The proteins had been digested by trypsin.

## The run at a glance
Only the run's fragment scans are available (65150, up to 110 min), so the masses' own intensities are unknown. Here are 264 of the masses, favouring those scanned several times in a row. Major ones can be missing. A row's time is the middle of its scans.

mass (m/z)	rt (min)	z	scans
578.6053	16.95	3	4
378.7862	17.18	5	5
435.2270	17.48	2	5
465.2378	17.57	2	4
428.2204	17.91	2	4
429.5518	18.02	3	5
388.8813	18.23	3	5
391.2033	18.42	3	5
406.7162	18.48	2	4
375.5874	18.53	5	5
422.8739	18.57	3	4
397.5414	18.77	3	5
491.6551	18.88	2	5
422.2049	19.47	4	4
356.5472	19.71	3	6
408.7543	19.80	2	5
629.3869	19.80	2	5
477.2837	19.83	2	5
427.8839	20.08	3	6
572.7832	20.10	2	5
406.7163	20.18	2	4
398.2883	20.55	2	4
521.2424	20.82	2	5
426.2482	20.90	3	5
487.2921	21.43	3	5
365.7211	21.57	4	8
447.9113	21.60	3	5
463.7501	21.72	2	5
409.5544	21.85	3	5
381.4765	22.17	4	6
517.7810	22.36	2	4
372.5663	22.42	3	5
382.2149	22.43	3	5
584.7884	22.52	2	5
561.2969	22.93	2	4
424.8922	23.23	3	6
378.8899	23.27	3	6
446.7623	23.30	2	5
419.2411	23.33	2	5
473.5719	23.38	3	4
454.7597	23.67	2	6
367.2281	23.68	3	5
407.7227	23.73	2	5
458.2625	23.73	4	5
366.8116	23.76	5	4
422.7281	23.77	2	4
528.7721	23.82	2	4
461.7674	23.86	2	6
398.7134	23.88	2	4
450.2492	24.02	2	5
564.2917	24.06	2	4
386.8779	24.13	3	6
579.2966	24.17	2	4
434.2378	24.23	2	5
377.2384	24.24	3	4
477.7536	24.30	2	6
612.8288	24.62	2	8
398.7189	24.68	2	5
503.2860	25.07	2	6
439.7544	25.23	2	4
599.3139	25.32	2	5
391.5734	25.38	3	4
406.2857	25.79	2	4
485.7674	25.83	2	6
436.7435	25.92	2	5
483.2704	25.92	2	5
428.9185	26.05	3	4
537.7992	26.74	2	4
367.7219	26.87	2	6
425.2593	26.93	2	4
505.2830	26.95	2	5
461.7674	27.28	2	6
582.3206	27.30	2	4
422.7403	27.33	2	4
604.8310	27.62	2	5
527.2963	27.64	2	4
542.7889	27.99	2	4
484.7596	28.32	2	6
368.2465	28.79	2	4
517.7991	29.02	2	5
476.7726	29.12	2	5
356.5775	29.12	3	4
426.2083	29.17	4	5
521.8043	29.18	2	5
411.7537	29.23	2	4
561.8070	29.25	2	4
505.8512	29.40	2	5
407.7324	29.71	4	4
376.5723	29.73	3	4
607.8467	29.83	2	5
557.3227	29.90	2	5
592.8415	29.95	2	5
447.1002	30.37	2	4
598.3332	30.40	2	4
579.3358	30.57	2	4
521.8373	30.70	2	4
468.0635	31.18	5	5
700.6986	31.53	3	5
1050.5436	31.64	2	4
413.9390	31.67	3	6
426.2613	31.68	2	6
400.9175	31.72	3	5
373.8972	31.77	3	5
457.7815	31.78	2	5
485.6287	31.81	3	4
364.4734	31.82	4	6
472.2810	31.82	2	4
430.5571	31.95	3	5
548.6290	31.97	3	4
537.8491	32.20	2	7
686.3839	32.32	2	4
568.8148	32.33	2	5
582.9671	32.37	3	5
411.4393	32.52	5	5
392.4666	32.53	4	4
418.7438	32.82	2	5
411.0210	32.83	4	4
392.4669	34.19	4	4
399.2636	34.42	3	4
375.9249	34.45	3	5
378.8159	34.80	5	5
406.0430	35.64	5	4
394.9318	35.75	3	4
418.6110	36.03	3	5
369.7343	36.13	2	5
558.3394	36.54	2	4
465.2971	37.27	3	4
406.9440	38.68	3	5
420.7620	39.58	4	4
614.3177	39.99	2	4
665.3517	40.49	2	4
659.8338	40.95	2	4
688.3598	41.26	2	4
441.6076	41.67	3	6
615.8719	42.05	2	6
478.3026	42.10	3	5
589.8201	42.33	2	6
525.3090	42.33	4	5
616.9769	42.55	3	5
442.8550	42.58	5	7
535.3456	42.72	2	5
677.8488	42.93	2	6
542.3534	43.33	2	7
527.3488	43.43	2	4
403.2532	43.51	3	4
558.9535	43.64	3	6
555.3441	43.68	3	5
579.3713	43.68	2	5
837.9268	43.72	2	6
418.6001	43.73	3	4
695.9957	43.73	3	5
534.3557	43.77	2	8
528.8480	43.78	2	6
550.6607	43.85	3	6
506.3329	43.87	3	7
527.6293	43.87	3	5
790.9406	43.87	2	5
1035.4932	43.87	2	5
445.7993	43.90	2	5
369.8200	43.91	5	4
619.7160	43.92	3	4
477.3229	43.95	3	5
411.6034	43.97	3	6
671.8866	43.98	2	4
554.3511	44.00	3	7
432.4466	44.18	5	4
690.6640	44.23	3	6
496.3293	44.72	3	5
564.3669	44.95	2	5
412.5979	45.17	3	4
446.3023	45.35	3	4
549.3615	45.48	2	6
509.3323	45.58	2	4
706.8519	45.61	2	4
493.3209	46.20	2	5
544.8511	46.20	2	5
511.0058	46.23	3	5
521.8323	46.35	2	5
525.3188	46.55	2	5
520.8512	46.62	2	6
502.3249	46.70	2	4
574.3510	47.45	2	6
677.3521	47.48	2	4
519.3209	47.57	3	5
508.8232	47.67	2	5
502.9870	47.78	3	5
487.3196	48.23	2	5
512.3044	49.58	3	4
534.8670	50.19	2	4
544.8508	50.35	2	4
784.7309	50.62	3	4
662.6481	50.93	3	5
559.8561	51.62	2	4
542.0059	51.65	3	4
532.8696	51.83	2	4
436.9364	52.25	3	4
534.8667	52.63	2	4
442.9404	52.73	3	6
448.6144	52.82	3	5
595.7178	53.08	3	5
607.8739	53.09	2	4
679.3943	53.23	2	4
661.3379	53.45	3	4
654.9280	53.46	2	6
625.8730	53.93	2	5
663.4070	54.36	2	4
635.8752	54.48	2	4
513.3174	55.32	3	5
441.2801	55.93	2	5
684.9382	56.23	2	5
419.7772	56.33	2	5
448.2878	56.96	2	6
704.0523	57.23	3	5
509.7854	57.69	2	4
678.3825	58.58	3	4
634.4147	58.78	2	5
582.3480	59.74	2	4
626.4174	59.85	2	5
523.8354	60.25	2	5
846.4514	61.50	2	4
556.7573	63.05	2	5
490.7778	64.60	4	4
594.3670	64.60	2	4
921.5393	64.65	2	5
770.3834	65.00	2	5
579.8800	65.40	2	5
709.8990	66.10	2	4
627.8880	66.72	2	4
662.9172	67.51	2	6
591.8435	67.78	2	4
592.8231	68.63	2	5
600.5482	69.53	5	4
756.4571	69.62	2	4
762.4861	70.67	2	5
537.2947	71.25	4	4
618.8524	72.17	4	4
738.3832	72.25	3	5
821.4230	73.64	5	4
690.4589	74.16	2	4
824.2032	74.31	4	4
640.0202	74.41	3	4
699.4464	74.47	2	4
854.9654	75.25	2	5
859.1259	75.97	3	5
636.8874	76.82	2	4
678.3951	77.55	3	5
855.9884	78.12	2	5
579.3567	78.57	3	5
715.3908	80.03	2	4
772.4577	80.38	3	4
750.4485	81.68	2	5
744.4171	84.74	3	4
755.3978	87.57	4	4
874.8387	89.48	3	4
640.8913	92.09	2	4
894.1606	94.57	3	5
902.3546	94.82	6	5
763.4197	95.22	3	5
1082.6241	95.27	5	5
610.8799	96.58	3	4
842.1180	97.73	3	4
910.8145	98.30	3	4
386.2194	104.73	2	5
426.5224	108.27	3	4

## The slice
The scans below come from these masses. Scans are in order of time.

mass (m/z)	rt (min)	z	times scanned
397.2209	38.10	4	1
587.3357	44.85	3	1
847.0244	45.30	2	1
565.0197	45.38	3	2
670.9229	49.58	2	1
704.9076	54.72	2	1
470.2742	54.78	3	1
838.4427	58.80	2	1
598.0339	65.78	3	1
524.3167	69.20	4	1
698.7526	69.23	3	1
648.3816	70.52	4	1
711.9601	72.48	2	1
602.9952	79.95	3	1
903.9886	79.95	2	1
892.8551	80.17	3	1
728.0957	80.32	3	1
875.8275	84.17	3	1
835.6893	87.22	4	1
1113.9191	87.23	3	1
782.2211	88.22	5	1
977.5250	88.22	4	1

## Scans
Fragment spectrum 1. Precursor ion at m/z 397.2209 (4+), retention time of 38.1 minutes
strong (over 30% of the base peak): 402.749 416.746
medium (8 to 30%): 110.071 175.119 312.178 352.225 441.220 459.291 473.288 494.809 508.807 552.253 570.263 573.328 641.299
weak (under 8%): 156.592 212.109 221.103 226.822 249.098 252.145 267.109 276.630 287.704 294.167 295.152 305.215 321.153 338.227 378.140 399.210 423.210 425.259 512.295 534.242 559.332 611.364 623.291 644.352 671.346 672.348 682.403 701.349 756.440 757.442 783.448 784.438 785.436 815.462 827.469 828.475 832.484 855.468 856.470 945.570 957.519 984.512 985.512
Interpreted peaks: {"110.071": "imm(H)", "156.592": "y2 2+", "175.119": "y1", "267.109": "int. Q(+0.98)H", "276.630": "y4-H2O 2+", "287.704": "b2 2+", "294.167": "y2-H2O", "305.215": "cleaved tag", "312.178": "y2", "321.153": "y5 2+", "352.225": "b3 2+", "416.746": "b4 2+", "423.210": "y3-H2O", "441.220": "y3", "473.288": "b5 2+", "508.807": "b6 2+", "552.253": "y4-H2O", "570.263": "y4", "573.328": "b7 2+", "623.291": "y5-H2O", "641.299": "y5", "815.462": "b4-NH3", "832.484": "b4", "945.570": "b5"}
Putative peptide: (+304.21)-LREEIAEQ(+0.98)HR
P(correct): 0.99
Runners-up: nothing close

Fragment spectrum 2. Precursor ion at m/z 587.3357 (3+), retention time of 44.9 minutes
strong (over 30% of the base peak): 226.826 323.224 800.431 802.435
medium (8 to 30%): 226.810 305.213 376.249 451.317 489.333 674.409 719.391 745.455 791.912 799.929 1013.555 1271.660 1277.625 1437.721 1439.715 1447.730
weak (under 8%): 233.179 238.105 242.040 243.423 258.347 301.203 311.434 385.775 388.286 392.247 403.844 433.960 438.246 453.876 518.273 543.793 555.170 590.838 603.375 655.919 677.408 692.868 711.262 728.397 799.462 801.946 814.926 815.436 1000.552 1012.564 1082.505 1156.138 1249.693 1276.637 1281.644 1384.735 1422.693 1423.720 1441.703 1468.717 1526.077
Interpreted peaks: nothing assigned
Putative peptide: no confident match

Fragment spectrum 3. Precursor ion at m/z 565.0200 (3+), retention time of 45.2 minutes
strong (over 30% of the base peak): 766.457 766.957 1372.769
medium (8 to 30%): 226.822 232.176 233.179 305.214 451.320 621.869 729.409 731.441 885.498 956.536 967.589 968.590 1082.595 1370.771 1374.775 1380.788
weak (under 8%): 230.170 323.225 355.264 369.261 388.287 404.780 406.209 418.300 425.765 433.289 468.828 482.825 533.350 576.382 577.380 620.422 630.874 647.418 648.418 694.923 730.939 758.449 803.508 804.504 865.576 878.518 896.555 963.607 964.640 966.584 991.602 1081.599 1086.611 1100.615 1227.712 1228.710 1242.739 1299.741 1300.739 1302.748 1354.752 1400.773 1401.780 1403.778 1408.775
Interpreted peaks: {"305.214": "cleaved tag", "369.261": "b1 2+", "404.780": "b2 2+", "433.289": "b3 2+", "451.320": "y1", "482.825": "b4 2+", "621.869": "b6 2+", "729.409": "y3", "865.576": "b3", "885.498": "y5", "956.536": "y6", "964.640": "b4", "1242.739": "b6"}
Putative peptide: (+304.21)-K(+304.21)AGVYDK(+304.21)
P(correct): 0.98
Runners-up: nothing close

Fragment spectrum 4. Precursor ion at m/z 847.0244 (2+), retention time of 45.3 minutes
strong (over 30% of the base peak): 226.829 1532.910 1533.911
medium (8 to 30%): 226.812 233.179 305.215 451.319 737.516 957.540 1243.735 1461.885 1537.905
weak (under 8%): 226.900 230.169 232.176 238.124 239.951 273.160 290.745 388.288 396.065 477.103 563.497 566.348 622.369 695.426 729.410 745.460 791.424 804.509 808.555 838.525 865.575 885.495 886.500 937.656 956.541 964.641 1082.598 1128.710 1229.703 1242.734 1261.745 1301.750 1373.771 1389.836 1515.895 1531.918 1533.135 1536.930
Same neutral mass as scan 3, in a different charge state and at about the same time. Shared peaks include that scan's b3, b4, b6, y1, y3, y5 and y6.
Interpreted peaks: {"305.215": "cleaved tag", "451.319": "y1", "566.348": "y2", "729.410": "y3", "737.516": "b1", "808.555": "b2", "865.575": "b3", "885.495": "y5", "956.541": "y6", "964.641": "b4", "1242.734": "b6"}
Putative peptide: (+304.21)-K(+304.21)AGVYDK(+304.21)
P(correct): 0.99
Runners-up: nothing close

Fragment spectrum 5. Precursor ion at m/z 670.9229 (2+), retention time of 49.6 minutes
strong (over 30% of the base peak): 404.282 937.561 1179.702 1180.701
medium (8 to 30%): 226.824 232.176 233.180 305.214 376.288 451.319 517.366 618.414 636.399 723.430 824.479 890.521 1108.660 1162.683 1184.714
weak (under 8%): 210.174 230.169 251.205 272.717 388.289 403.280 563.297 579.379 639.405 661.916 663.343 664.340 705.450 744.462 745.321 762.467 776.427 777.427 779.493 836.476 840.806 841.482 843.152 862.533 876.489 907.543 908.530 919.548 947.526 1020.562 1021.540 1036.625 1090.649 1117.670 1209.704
Interpreted peaks: {"305.214": "cleaved tag", "376.288": "a1", "404.282": "b1", "451.319": "y1", "517.366": "b2", "579.379": "y2", "618.414": "b3", "636.399": "y3", "661.916": "precursor-H2O 2+", "705.450": "b4", "723.430": "y4", "744.462": "b5-H2O", "762.467": "b5", "824.479": "y5", "862.533": "a6", "890.521": "b6", "919.548": "y6-H2O", "937.561": "y6"}
Putative peptide: (+304.21)-VLTSGQK(+304.21)
P(correct): 0.99
Runners-up: nothing close

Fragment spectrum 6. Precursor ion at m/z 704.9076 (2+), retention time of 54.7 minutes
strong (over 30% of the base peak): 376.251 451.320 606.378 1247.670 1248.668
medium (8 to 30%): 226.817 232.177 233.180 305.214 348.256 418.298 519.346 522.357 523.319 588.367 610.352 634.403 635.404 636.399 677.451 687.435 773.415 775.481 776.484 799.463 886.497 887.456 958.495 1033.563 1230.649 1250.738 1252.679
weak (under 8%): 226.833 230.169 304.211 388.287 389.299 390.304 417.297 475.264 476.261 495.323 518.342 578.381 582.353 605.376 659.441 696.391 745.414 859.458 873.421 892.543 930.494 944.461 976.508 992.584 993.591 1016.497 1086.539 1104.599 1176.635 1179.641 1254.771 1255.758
Interpreted peaks: {"305.214": "cleaved tag", "348.256": "a1", "376.251": "b1", "451.320": "y1", "495.323": "a2", "522.357": "y2", "523.319": "b2", "582.353": "a3", "610.352": "b3", "636.399": "y3", "696.391": "precursor-NH3 2+", "773.415": "b4", "799.463": "y4", "859.458": "a5", "886.497": "y5", "887.456": "b5", "930.494": "a6", "958.495": "b6", "1033.563": "y6"}
Putative peptide: (+304.21)-AFSYNAK(+304.21)
P(correct): 0.99
Runners-up: nothing close

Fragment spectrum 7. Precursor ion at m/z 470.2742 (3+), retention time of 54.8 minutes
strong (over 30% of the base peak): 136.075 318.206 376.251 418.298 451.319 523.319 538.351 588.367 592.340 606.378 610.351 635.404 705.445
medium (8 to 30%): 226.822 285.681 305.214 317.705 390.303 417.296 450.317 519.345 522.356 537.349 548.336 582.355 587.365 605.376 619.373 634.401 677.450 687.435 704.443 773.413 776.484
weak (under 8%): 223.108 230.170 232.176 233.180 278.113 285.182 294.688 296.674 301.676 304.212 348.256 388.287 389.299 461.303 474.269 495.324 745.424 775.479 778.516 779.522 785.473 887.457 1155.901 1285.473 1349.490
The same neutral mass as scan 6, in a different charge state and at about the same time. Recurring here: that scan's b1, b2, b3, b4, b5, y1 and y2.
Interpreted peaks: {"136.075": "imm(Y)", "305.214": "cleaved tag", "348.256": "a1", "376.251": "b1", "451.319": "y1", "495.324": "a2", "522.356": "y2", "523.319": "b2", "582.355": "a3", "592.340": "b3-H2O", "610.351": "b3", "619.373": "y3-NH3", "745.424": "a4", "773.413": "b4", "887.457": "b5"}
Putative peptide: (+304.21)-AFSYNAK(+304.21)
P(correct): 0.99
Runners-up: nothing close

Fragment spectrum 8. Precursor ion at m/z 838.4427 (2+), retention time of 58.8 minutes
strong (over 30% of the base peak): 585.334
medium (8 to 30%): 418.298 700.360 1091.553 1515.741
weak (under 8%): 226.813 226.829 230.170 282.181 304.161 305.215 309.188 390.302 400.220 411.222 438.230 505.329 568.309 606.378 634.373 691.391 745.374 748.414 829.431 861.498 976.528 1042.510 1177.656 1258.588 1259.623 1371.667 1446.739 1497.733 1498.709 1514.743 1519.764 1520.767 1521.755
Interpreted peaks: {"282.181": "int. PAL", "304.161": "y2", "305.215": "cleaved tag", "390.302": "a1", "400.220": "y3-NH3", "411.222": "int. PALE", "418.298": "b1", "505.329": "b2", "568.309": "y5-NH3", "585.334": "y5", "606.378": "a3", "634.373": "b3", "691.391": "b4", "700.360": "y6", "748.414": "b5", "829.431": "precursor-H2O 2+", "861.498": "b6", "976.528": "b7", "1042.510": "y10", "1091.553": "b8", "1258.588": "y12"}
Putative peptide: (+304.21)-ISEGGIDDPALER
P(correct): 0.99
Runners-up: nothing close

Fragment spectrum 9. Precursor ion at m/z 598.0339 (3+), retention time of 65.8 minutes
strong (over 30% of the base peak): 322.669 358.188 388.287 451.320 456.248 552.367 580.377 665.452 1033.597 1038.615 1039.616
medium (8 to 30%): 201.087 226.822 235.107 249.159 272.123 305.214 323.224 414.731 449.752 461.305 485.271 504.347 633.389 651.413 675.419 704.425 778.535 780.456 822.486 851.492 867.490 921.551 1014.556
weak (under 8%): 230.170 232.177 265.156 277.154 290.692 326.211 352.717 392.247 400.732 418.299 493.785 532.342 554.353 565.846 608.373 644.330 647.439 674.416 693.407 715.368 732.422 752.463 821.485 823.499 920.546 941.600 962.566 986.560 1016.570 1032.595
Interpreted peaks: {"272.123": "int. AEA", "290.692": "b2 2+", "305.214": "cleaved tag", "326.211": "b3 2+", "451.320": "y1", "552.367": "y2", "580.377": "b2", "633.389": "int. K(+304.21)AE", "647.439": "y3-H2O", "651.413": "b3", "665.452": "y3", "704.425": "int. K(+304.21)AEA", "752.463": "a4", "778.535": "y4", "780.456": "b4", "823.499": "a5", "851.492": "b5", "941.600": "y5", "986.560": "a6", "1014.556": "b6"}
Putative peptide: FK(+304.21)AEAYILTK(+304.21)
P(correct): 0.99
Runners-up: nothing close

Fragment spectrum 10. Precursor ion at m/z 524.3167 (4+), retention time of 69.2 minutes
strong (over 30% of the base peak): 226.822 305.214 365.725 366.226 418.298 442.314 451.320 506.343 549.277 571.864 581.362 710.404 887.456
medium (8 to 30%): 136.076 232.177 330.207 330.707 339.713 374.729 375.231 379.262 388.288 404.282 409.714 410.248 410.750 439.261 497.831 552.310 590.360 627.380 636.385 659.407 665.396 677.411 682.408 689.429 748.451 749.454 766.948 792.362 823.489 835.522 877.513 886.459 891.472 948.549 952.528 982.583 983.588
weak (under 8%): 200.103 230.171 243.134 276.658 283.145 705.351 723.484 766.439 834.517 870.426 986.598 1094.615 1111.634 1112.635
Interpreted peaks: {"136.076": "imm(Y)", "243.134": "int. EL", "305.214": "cleaved tag", "418.298": "b1", "442.314": "y2 2+", "451.320": "y1", "497.831": "y3-NH3 2+", "506.343": "y3 2+", "571.864": "y4 2+", "581.362": "b2", "627.380": "y5-H2O 2+", "636.385": "y5 2+", "682.408": "a3", "710.404": "b3", "823.489": "b4", "952.528": "b5"}
Putative peptide: (+304.21)-LYELEMQK(+304.21)K(+304.21)
P(correct): 0.99
Runners-up: nothing close

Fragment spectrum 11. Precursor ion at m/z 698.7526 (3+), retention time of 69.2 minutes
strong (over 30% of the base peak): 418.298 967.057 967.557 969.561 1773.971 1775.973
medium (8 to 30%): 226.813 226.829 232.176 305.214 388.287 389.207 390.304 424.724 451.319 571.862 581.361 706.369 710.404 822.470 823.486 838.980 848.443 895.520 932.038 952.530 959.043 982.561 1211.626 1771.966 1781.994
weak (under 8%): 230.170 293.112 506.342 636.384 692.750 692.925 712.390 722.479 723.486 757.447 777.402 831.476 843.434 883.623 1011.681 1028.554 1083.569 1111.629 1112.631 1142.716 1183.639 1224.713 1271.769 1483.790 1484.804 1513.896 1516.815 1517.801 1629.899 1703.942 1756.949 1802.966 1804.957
The same neutral mass as scan 10, in a different charge state and at about the same time. The peaks in common include that scan's b2, b3, b4, b5, y1, y3 2+, y4 2+ and y5 2+.
Interpreted peaks: {"305.214": "cleaved tag", "390.304": "a1", "418.298": "b1", "451.319": "y1", "506.342": "y3 2+", "571.862": "y4 2+", "581.361": "b2", "636.384": "y5 2+", "692.750": "precursor-H2O 3+", "692.925": "y6 2+", "710.404": "b3", "757.447": "y7 2+", "822.470": "b8 2+", "823.486": "b4", "838.980": "y8 2+", "883.623": "y2", "952.530": "b5", "1011.681": "y3", "1083.569": "b6", "1142.716": "y4", "1183.639": "a7", "1211.626": "b7", "1271.769": "y5", "1513.896": "y7"}
Putative peptide: (+304.21)-LYELEMQK(+304.21)K(+304.21)
P(correct): 0.99
Runners-up: nothing close
Another precursor seems to contribute: (+304.21)-QGTDAAM(+15.99)ALAMGHVMLR, charge 3, m/z 698.36; its peaks: b4 706.369, y6 712.390, b5 777.402, y7 843.434, b6 848.443

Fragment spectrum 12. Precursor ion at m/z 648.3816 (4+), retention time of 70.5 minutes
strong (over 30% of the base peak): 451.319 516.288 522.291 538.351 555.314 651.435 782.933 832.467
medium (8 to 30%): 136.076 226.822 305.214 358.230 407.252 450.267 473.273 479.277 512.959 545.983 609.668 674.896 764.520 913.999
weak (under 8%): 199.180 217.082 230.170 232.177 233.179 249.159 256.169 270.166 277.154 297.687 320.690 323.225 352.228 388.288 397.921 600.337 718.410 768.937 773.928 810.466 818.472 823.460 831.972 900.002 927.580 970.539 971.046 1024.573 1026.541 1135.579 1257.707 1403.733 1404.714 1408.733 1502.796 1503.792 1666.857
Interpreted peaks: {"136.076": "imm(Y)", "217.082": "int. ES", "249.159": "int. YI-CO", "270.166": "b2 2+", "277.154": "int. YI", "305.214": "cleaved tag", "320.690": "b3 2+", "358.230": "b4 3+", "407.252": "b5 3+", "450.267": "b6 3+", "451.319": "y1", "479.277": "b7 3+", "522.291": "b8 3+", "538.351": "y2", "555.314": "b9 3+", "609.668": "b10 3+", "651.435": "y3", "674.896": "b6 2+", "718.410": "b7 2+", "764.520": "y4", "773.928": "b8-H2O 2+", "782.933": "b8 2+", "810.466": "int. TK(+304.21)FE", "823.460": "b9-H2O 2+", "832.467": "b9 2+", "913.999": "b10 2+", "927.580": "y5", "970.539": "b11 2+", "971.046": "b11 2+ 13C"}
Putative peptide: (+304.21)-PHTK(+304.21)FESEVYILSK(+304.21)
P(correct): 0.99
Runners-up: nothing close

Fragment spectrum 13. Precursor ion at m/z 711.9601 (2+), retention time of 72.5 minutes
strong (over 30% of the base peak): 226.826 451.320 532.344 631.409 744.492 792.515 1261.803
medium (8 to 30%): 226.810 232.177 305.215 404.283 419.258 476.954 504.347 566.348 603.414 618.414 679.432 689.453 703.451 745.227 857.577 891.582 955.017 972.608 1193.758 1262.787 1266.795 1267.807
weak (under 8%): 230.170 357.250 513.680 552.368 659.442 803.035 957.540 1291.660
Interpreted peaks: {"305.215": "cleaved tag", "419.258": "b1", "451.320": "y1", "504.347": "a2", "532.344": "b2", "566.348": "y2", "603.414": "a3", "631.409": "b3", "679.432": "y3", "703.451": "precursor-NH3 2+", "744.492": "b4", "792.515": "y4", "857.577": "b5", "891.582": "y5", "972.608": "b6"}
Putative peptide: (+304.21)-NLVLIDK(+304.21)
P(correct): 0.50
Runners-up: (+304.21)-NIVLIDK(+304.21), 0.50

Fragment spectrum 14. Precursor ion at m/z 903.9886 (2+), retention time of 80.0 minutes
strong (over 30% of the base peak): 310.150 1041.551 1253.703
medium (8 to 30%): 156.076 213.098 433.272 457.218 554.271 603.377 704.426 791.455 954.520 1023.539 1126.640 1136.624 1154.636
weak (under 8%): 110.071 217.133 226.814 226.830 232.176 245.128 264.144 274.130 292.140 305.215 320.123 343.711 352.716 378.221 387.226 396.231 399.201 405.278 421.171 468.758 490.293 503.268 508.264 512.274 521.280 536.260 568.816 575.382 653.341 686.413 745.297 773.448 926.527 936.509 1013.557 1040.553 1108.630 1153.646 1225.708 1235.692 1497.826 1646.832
Interpreted peaks: {"110.071": "imm(H)", "156.076": "y1", "213.098": "y2", "217.133": "int. PF-CO", "245.128": "int. PF", "292.140": "y3-H2O", "305.215": "cleaved tag", "310.150": "y3", "399.201": "int. PFPG", "405.278": "a1", "433.272": "b1", "457.218": "y4", "490.293": "b2", "554.271": "y5", "575.382": "a3", "603.377": "b3", "653.341": "y6", "686.413": "b4-H2O", "704.426": "b4", "773.448": "b5-H2O", "791.455": "b5", "926.527": "a6", "936.509": "b6-H2O", "954.520": "b6", "1013.557": "a7", "1023.539": "b7-H2O", "1041.551": "b7", "1126.640": "a8", "1136.624": "b8-H2O", "1154.636": "b8", "1225.708": "a9", "1235.692": "b9-H2O", "1253.703": "b9", "1497.826": "b11"}
Putative peptide: (+304.21)-QGITSYSLVPFPGH
P(correct): 0.99
Runners-up: nothing close

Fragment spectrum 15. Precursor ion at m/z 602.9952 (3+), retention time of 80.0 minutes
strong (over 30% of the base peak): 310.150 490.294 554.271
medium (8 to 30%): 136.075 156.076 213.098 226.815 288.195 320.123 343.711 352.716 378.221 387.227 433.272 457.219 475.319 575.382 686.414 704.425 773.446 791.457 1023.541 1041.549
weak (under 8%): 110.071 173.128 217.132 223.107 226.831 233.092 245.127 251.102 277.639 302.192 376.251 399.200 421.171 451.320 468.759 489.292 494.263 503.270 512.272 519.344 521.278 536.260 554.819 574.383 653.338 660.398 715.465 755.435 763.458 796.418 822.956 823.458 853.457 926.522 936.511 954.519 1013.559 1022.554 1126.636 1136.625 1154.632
The same neutral mass as scan 14, at another charge and at about the same time. Recurring here: scan 14's b7, b8, y1, y2, y3, y4, y5 and y6.
Interpreted peaks: {"110.071": "imm(H)", "136.075": "imm(Y)", "156.076": "y1", "213.098": "y2", "217.132": "int. PF-CO", "223.107": "int. SY-CO", "233.092": "int. SY-H2O", "245.127": "int. PF", "251.102": "int. SY", "277.639": "y5 2+", "310.150": "y3", "399.200": "int. PFPG", "433.272": "b1", "457.219": "y4", "490.294": "b2", "554.271": "y5", "575.382": "a3", "653.338": "y6", "686.414": "b4-H2O", "704.425": "b4", "763.458": "a5", "773.446": "b5-H2O", "791.457": "b5", "853.457": "y8", "926.522": "a6", "936.511": "b6-H2O", "954.519": "b6", "1013.559": "a7", "1023.541": "b7-H2O", "1041.549": "b7", "1126.636": "a8", "1136.625": "b8-H2O", "1154.632": "b8"}
Putative peptide: (+304.21)-QGITSYSLVPFPGH
P(correct): 0.99
Runners-up: nothing close

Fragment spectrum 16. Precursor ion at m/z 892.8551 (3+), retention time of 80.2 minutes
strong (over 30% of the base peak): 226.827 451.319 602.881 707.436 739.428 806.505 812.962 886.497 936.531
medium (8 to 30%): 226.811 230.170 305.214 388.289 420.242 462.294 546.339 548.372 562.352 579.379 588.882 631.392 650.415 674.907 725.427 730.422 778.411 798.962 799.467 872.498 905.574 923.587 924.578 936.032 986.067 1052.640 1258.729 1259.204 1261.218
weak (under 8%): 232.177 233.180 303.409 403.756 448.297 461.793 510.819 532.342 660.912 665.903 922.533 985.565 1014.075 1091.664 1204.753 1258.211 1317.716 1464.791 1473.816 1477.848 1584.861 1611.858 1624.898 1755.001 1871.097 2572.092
Interpreted peaks: {"305.214": "cleaved tag", "403.756": "y5 2+", "420.242": "b1", "451.319": "y1", "462.294": "b3 2+", "510.819": "b4 2+", "546.339": "b5 2+", "562.352": "y2-NH3", "579.379": "y2", "602.881": "b6 2+", "631.392": "b7 2+", "650.415": "y3", "665.903": "b8-H2O 2+", "674.907": "b8 2+", "707.436": "y4", "730.422": "b9-H2O 2+", "739.428": "b9 2+", "806.505": "y5", "812.962": "b10 2+", "886.497": "b11 2+", "905.574": "y6", "923.587": "b3", "936.032": "b12 2+", "936.531": "b12 2+ 13C", "985.565": "b13 2+", "986.067": "b13 2+ 13C", "1014.075": "b14 2+", "1052.640": "y7", "1091.664": "b5", "1204.753": "b6", "1477.848": "b9"}
Putative peptide: (+304.21)-DK(+304.21)APALGSEFFVVGAQK(+304.21)
P(correct): 0.99
Runners-up: nothing close

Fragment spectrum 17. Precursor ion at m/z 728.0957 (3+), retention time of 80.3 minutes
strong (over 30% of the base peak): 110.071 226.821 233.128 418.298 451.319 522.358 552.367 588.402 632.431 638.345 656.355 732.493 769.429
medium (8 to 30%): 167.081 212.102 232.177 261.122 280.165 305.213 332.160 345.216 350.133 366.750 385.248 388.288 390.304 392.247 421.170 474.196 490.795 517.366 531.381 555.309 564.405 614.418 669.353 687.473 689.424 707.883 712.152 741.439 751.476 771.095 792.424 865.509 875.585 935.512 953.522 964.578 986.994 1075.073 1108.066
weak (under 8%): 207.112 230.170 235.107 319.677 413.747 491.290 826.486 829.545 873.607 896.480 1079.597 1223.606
Interpreted peaks: {"305.213": "cleaved tag", "366.750": "y4 2+", "390.304": "a1", "418.298": "b1", "451.319": "y1", "517.366": "b2", "522.358": "y2", "588.402": "b3", "732.493": "y4", "865.509": "b5", "964.578": "b6", "1079.597": "b7"}
Putative peptide: (+304.21)-LVAYNVDSNGLPLAK(+304.21)
P(correct): 0.99
Runners-up: nothing close

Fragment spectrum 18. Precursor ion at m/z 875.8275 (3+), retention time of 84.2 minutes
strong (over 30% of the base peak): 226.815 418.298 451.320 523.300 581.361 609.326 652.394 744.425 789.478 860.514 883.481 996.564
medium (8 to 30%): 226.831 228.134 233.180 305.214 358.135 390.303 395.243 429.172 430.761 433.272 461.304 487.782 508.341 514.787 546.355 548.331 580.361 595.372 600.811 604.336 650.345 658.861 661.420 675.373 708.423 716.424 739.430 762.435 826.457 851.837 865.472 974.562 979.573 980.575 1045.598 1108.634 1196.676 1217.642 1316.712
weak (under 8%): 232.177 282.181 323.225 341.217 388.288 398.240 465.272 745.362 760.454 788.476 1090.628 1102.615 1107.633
Interpreted peaks: {"305.214": "cleaved tag", "358.135": "int. NAGD", "451.320": "y1", "461.304": "b2", "508.341": "y2", "548.331": "b3", "595.372": "y3", "652.394": "y4", "661.420": "b4", "739.430": "y5", "762.435": "y13 2+", "789.478": "b5", "826.457": "y6", "860.514": "b6", "865.472": "y7-H2O", "883.481": "y7", "974.562": "b7", "996.564": "y8", "1045.598": "b8", "1102.615": "b9", "1196.676": "y10", "1217.642": "b10", "1316.712": "b11"}
Putative peptide: (+304.21)-GVSLQANAGDVISIIGSSGSGK(+304.21)
P(correct): 0.99
Runners-up: nothing close

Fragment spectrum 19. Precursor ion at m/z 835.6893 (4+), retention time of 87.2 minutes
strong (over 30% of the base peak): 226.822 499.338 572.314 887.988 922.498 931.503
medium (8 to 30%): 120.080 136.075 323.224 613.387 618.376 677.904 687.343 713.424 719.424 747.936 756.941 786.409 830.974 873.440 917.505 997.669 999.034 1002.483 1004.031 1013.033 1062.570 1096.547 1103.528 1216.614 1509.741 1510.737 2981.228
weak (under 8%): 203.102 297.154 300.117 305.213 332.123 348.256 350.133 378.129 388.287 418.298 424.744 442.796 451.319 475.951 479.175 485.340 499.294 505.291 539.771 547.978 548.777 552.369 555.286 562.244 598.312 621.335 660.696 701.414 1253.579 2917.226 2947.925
Interpreted peaks: {"120.080": "imm(F)", "136.075": "imm(Y)", "297.154": "int. PAQ", "305.213": "cleaved tag", "332.123": "int. SFD-H2O", "350.133": "int. SFD", "442.796": "b2 2+", "499.338": "b3 2+", "555.286": "y5-NH3", "572.314": "y5", "613.387": "b5 2+", "677.904": "b6 2+", "687.343": "y6", "713.424": "b7 2+", "747.936": "b8-H2O 2+", "756.941": "b8 2+", "786.409": "y7", "873.440": "y8", "887.988": "b10 2+", "922.498": "b11-H2O 2+", "931.503": "b11 2+", "997.669": "b3", "1002.483": "y9", "1004.031": "b12-H2O 2+", "1013.033": "b12 2+", "1062.570": "b13 2+", "1103.528": "y10", "1216.614": "y11"}
Putative peptide: (+304.21)-FK(+304.21)IPMEASFDSYVITESVDPAQTR
P(correct): 0.99
Runners-up: nothing close

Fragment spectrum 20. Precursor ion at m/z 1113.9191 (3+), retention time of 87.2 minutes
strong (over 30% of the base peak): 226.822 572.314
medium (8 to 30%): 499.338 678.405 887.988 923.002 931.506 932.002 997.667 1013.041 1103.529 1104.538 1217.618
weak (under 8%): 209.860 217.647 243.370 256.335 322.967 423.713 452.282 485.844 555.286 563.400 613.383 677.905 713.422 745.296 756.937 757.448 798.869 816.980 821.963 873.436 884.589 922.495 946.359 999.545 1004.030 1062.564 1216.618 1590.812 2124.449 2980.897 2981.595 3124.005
Same neutral mass as scan 19, at another charge and at about the same time. Shared peaks include scan 19's b10 2+, b11 2+, b12 2+, b13 2+, y5, y8, y10 and y11.
Interpreted peaks: {"452.282": "b1", "499.338": "b3 2+", "555.286": "y5-NH3", "572.314": "y5", "613.383": "b5 2+", "677.905": "b6 2+", "713.422": "b7 2+", "756.937": "b8 2+", "821.963": "b9-NH3 2+", "873.436": "y8", "884.589": "b2", "887.988": "b10 2+", "922.495": "b11-H2O 2+", "931.506": "b11 2+", "932.002": "b11 2+ 13C", "997.667": "b3", "1004.030": "b12-H2O 2+", "1013.041": "b12 2+", "1062.564": "b13 2+", "1103.529": "y10", "1104.538": "y10 13C", "1216.618": "y11"}
Putative peptide: (+304.21)-FK(+304.21)IPMEASFDSYVITESVDPAQTR
P(correct): 0.99
Runners-up: nothing close

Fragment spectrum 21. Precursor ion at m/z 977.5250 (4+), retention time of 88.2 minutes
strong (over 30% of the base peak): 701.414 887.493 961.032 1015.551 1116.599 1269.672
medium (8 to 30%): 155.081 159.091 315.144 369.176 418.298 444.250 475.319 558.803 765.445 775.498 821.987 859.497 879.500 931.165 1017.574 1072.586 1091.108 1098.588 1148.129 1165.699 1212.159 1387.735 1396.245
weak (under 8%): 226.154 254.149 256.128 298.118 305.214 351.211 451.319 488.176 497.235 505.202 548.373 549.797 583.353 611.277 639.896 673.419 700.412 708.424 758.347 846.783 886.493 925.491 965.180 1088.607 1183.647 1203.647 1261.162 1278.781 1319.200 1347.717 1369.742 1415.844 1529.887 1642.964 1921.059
Interpreted peaks: {"155.081": "int. GP", "159.091": "imm(W)", "254.149": "int. PGV", "256.128": "int. TPG", "305.214": "cleaved tag", "315.144": "int. WQ", "369.176": "int. PGVN(+0.98)", "418.298": "b1", "451.319": "y1", "475.319": "b2", "497.235": "int. PGVN(+0.98)GA", "583.353": "y7 2+", "639.896": "y8 2+", "673.419": "a4", "701.414": "b4", "708.424": "y9 2+", "765.445": "y10 2+", "775.498": "y4", "821.987": "y11 2+", "846.783": "y19 3+", "859.497": "a5", "879.500": "y12 2+", "887.493": "b5", "931.165": "y22 3+", "961.032": "y13 2+", "1015.551": "b6", "1017.574": "y14 2+", "1088.607": "a7", "1091.108": "y15 2+", "1098.588": "b7-H2O", "1116.599": "b7", "1148.129": "y16 2+", "1165.699": "y7", "1183.647": "y17 2+", "1203.647": "y18-NH3 2+", "1212.159": "y18 2+", "1261.162": "y19-NH3 2+", "1269.672": "y19 2+", "1278.781": "y8", "1319.200": "y20 2+", "1347.717": "y21 2+", "1369.742": "b10", "1387.735": "y22-NH3 2+", "1396.245": "y22 2+", "1415.844": "y9", "1529.887": "y10", "1642.964": "y11", "1921.059": "y13"}
Putative peptide: (+304.21)-LGPEWQTPGVN(+0.98)GANFIYDINHLAYRPNLK(+304.21)
P(correct): 0.99
Runners-up: nothing close

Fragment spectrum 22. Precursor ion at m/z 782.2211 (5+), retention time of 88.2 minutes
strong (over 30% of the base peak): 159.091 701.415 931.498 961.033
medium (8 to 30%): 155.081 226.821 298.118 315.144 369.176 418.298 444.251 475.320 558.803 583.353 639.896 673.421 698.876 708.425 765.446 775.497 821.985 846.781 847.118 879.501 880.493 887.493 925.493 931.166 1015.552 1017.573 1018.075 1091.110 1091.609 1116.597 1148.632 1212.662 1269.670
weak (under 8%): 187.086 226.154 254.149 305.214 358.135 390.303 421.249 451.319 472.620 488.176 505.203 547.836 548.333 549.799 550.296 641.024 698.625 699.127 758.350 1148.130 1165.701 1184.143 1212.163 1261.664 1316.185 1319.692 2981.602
Same neutral mass as scan 21, at another charge and at about the same time. Shared peaks include scan 21's y13 2+, y14 2+, y15 2+, y16 2+, y18 2+, y19 2+, y19 3+ and y22 3+.
Interpreted peaks: {"155.081": "int. GP", "159.091": "imm(W)", "254.149": "int. PGV", "305.214": "cleaved tag", "315.144": "int. WQ", "358.135": "int. N(+0.98)GAN", "369.176": "int. PGVN(+0.98)", "390.303": "a1", "418.298": "b1", "451.319": "y1", "472.620": "y9 3+", "475.320": "b2", "547.836": "y6 2+", "548.333": "y11 3+", "583.353": "y7 2+", "639.896": "y8 2+", "641.024": "y13 3+", "673.421": "a4", "701.415": "b4", "708.425": "y9 2+", "765.446": "y10 2+", "775.497": "y4", "821.985": "y11 2+", "846.781": "y19 3+", "847.118": "y19 3+ 13C", "879.501": "y12 2+", "887.493": "b5", "931.166": "y22 3+", "931.498": "y22 3+ 13C", "961.033": "y13 2+", "1015.552": "b6", "1017.573": "y14 2+", "1018.075": "y14 2+ 13C", "1091.110": "y15 2+", "1091.609": "y15 2+ 13C", "1116.597": "b7", "1148.130": "y16 2+", "1165.701": "y7", "1212.163": "y18 2+", "1212.662": "y18 2+ 13C", "1269.670": "y19 2+"}
Putative peptide: (+304.21)-LGPEWQTPGVN(+0.98)GANFIYDINHLAYRPNLK(+304.21)
P(correct): 0.85
Runners-up: (+304.21)-LGPEWQTPGVNGAN(+0.98)FIYDINHLAYRPNLK(+304.21), 0.15

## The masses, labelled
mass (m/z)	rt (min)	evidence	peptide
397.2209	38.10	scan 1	(+304.21)-LREEIAEQ(+0.98)HR
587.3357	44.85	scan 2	unknown
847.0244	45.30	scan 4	(+304.21)-K(+304.21)AGVYDK(+304.21)
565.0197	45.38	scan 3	(+304.21)-K(+304.21)AGVYDK(+304.21)
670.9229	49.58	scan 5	(+304.21)-VLTSGQK(+304.21)
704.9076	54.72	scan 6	(+304.21)-AFSYNAK(+304.21)
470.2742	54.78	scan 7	(+304.21)-AFSYNAK(+304.21)
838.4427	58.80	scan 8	(+304.21)-ISEGGIDDPALER
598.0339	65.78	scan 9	FK(+304.21)AEAYILTK(+304.21)
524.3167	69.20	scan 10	(+304.21)-LYELEMQK(+304.21)K(+304.21)
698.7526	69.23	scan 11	(+304.21)-LYELEMQK(+304.21)K(+304.21)
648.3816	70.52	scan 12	(+304.21)-PHTK(+304.21)FESEVYILSK(+304.21)
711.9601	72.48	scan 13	(+304.21)-NLVLIDK(+304.21) (I or L uncertain)
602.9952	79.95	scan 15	(+304.21)-QGITSYSLVPFPGH
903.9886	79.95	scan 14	(+304.21)-QGITSYSLVPFPGH
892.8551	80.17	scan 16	(+304.21)-DK(+304.21)APALGSEFFVVGAQK(+304.21)
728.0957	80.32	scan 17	(+304.21)-LVAYNVDSNGLPLAK(+304.21)
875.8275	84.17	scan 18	(+304.21)-GVSLQANAGDVISIIGSSGSGK(+304.21)
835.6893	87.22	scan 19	(+304.21)-FK(+304.21)IPMEASFDSYVITESVDPAQTR
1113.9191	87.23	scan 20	(+304.21)-FK(+304.21)IPMEASFDSYVITESVDPAQTR
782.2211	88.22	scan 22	(+304.21)-LGPEWQTPGVN(+0.98)GANFIYDINHLAYRPNLK(+304.21) (site uncertain)
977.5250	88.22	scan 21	(+304.21)-LGPEWQTPGVN(+0.98)GANFIYDINHLAYRPNLK(+304.21)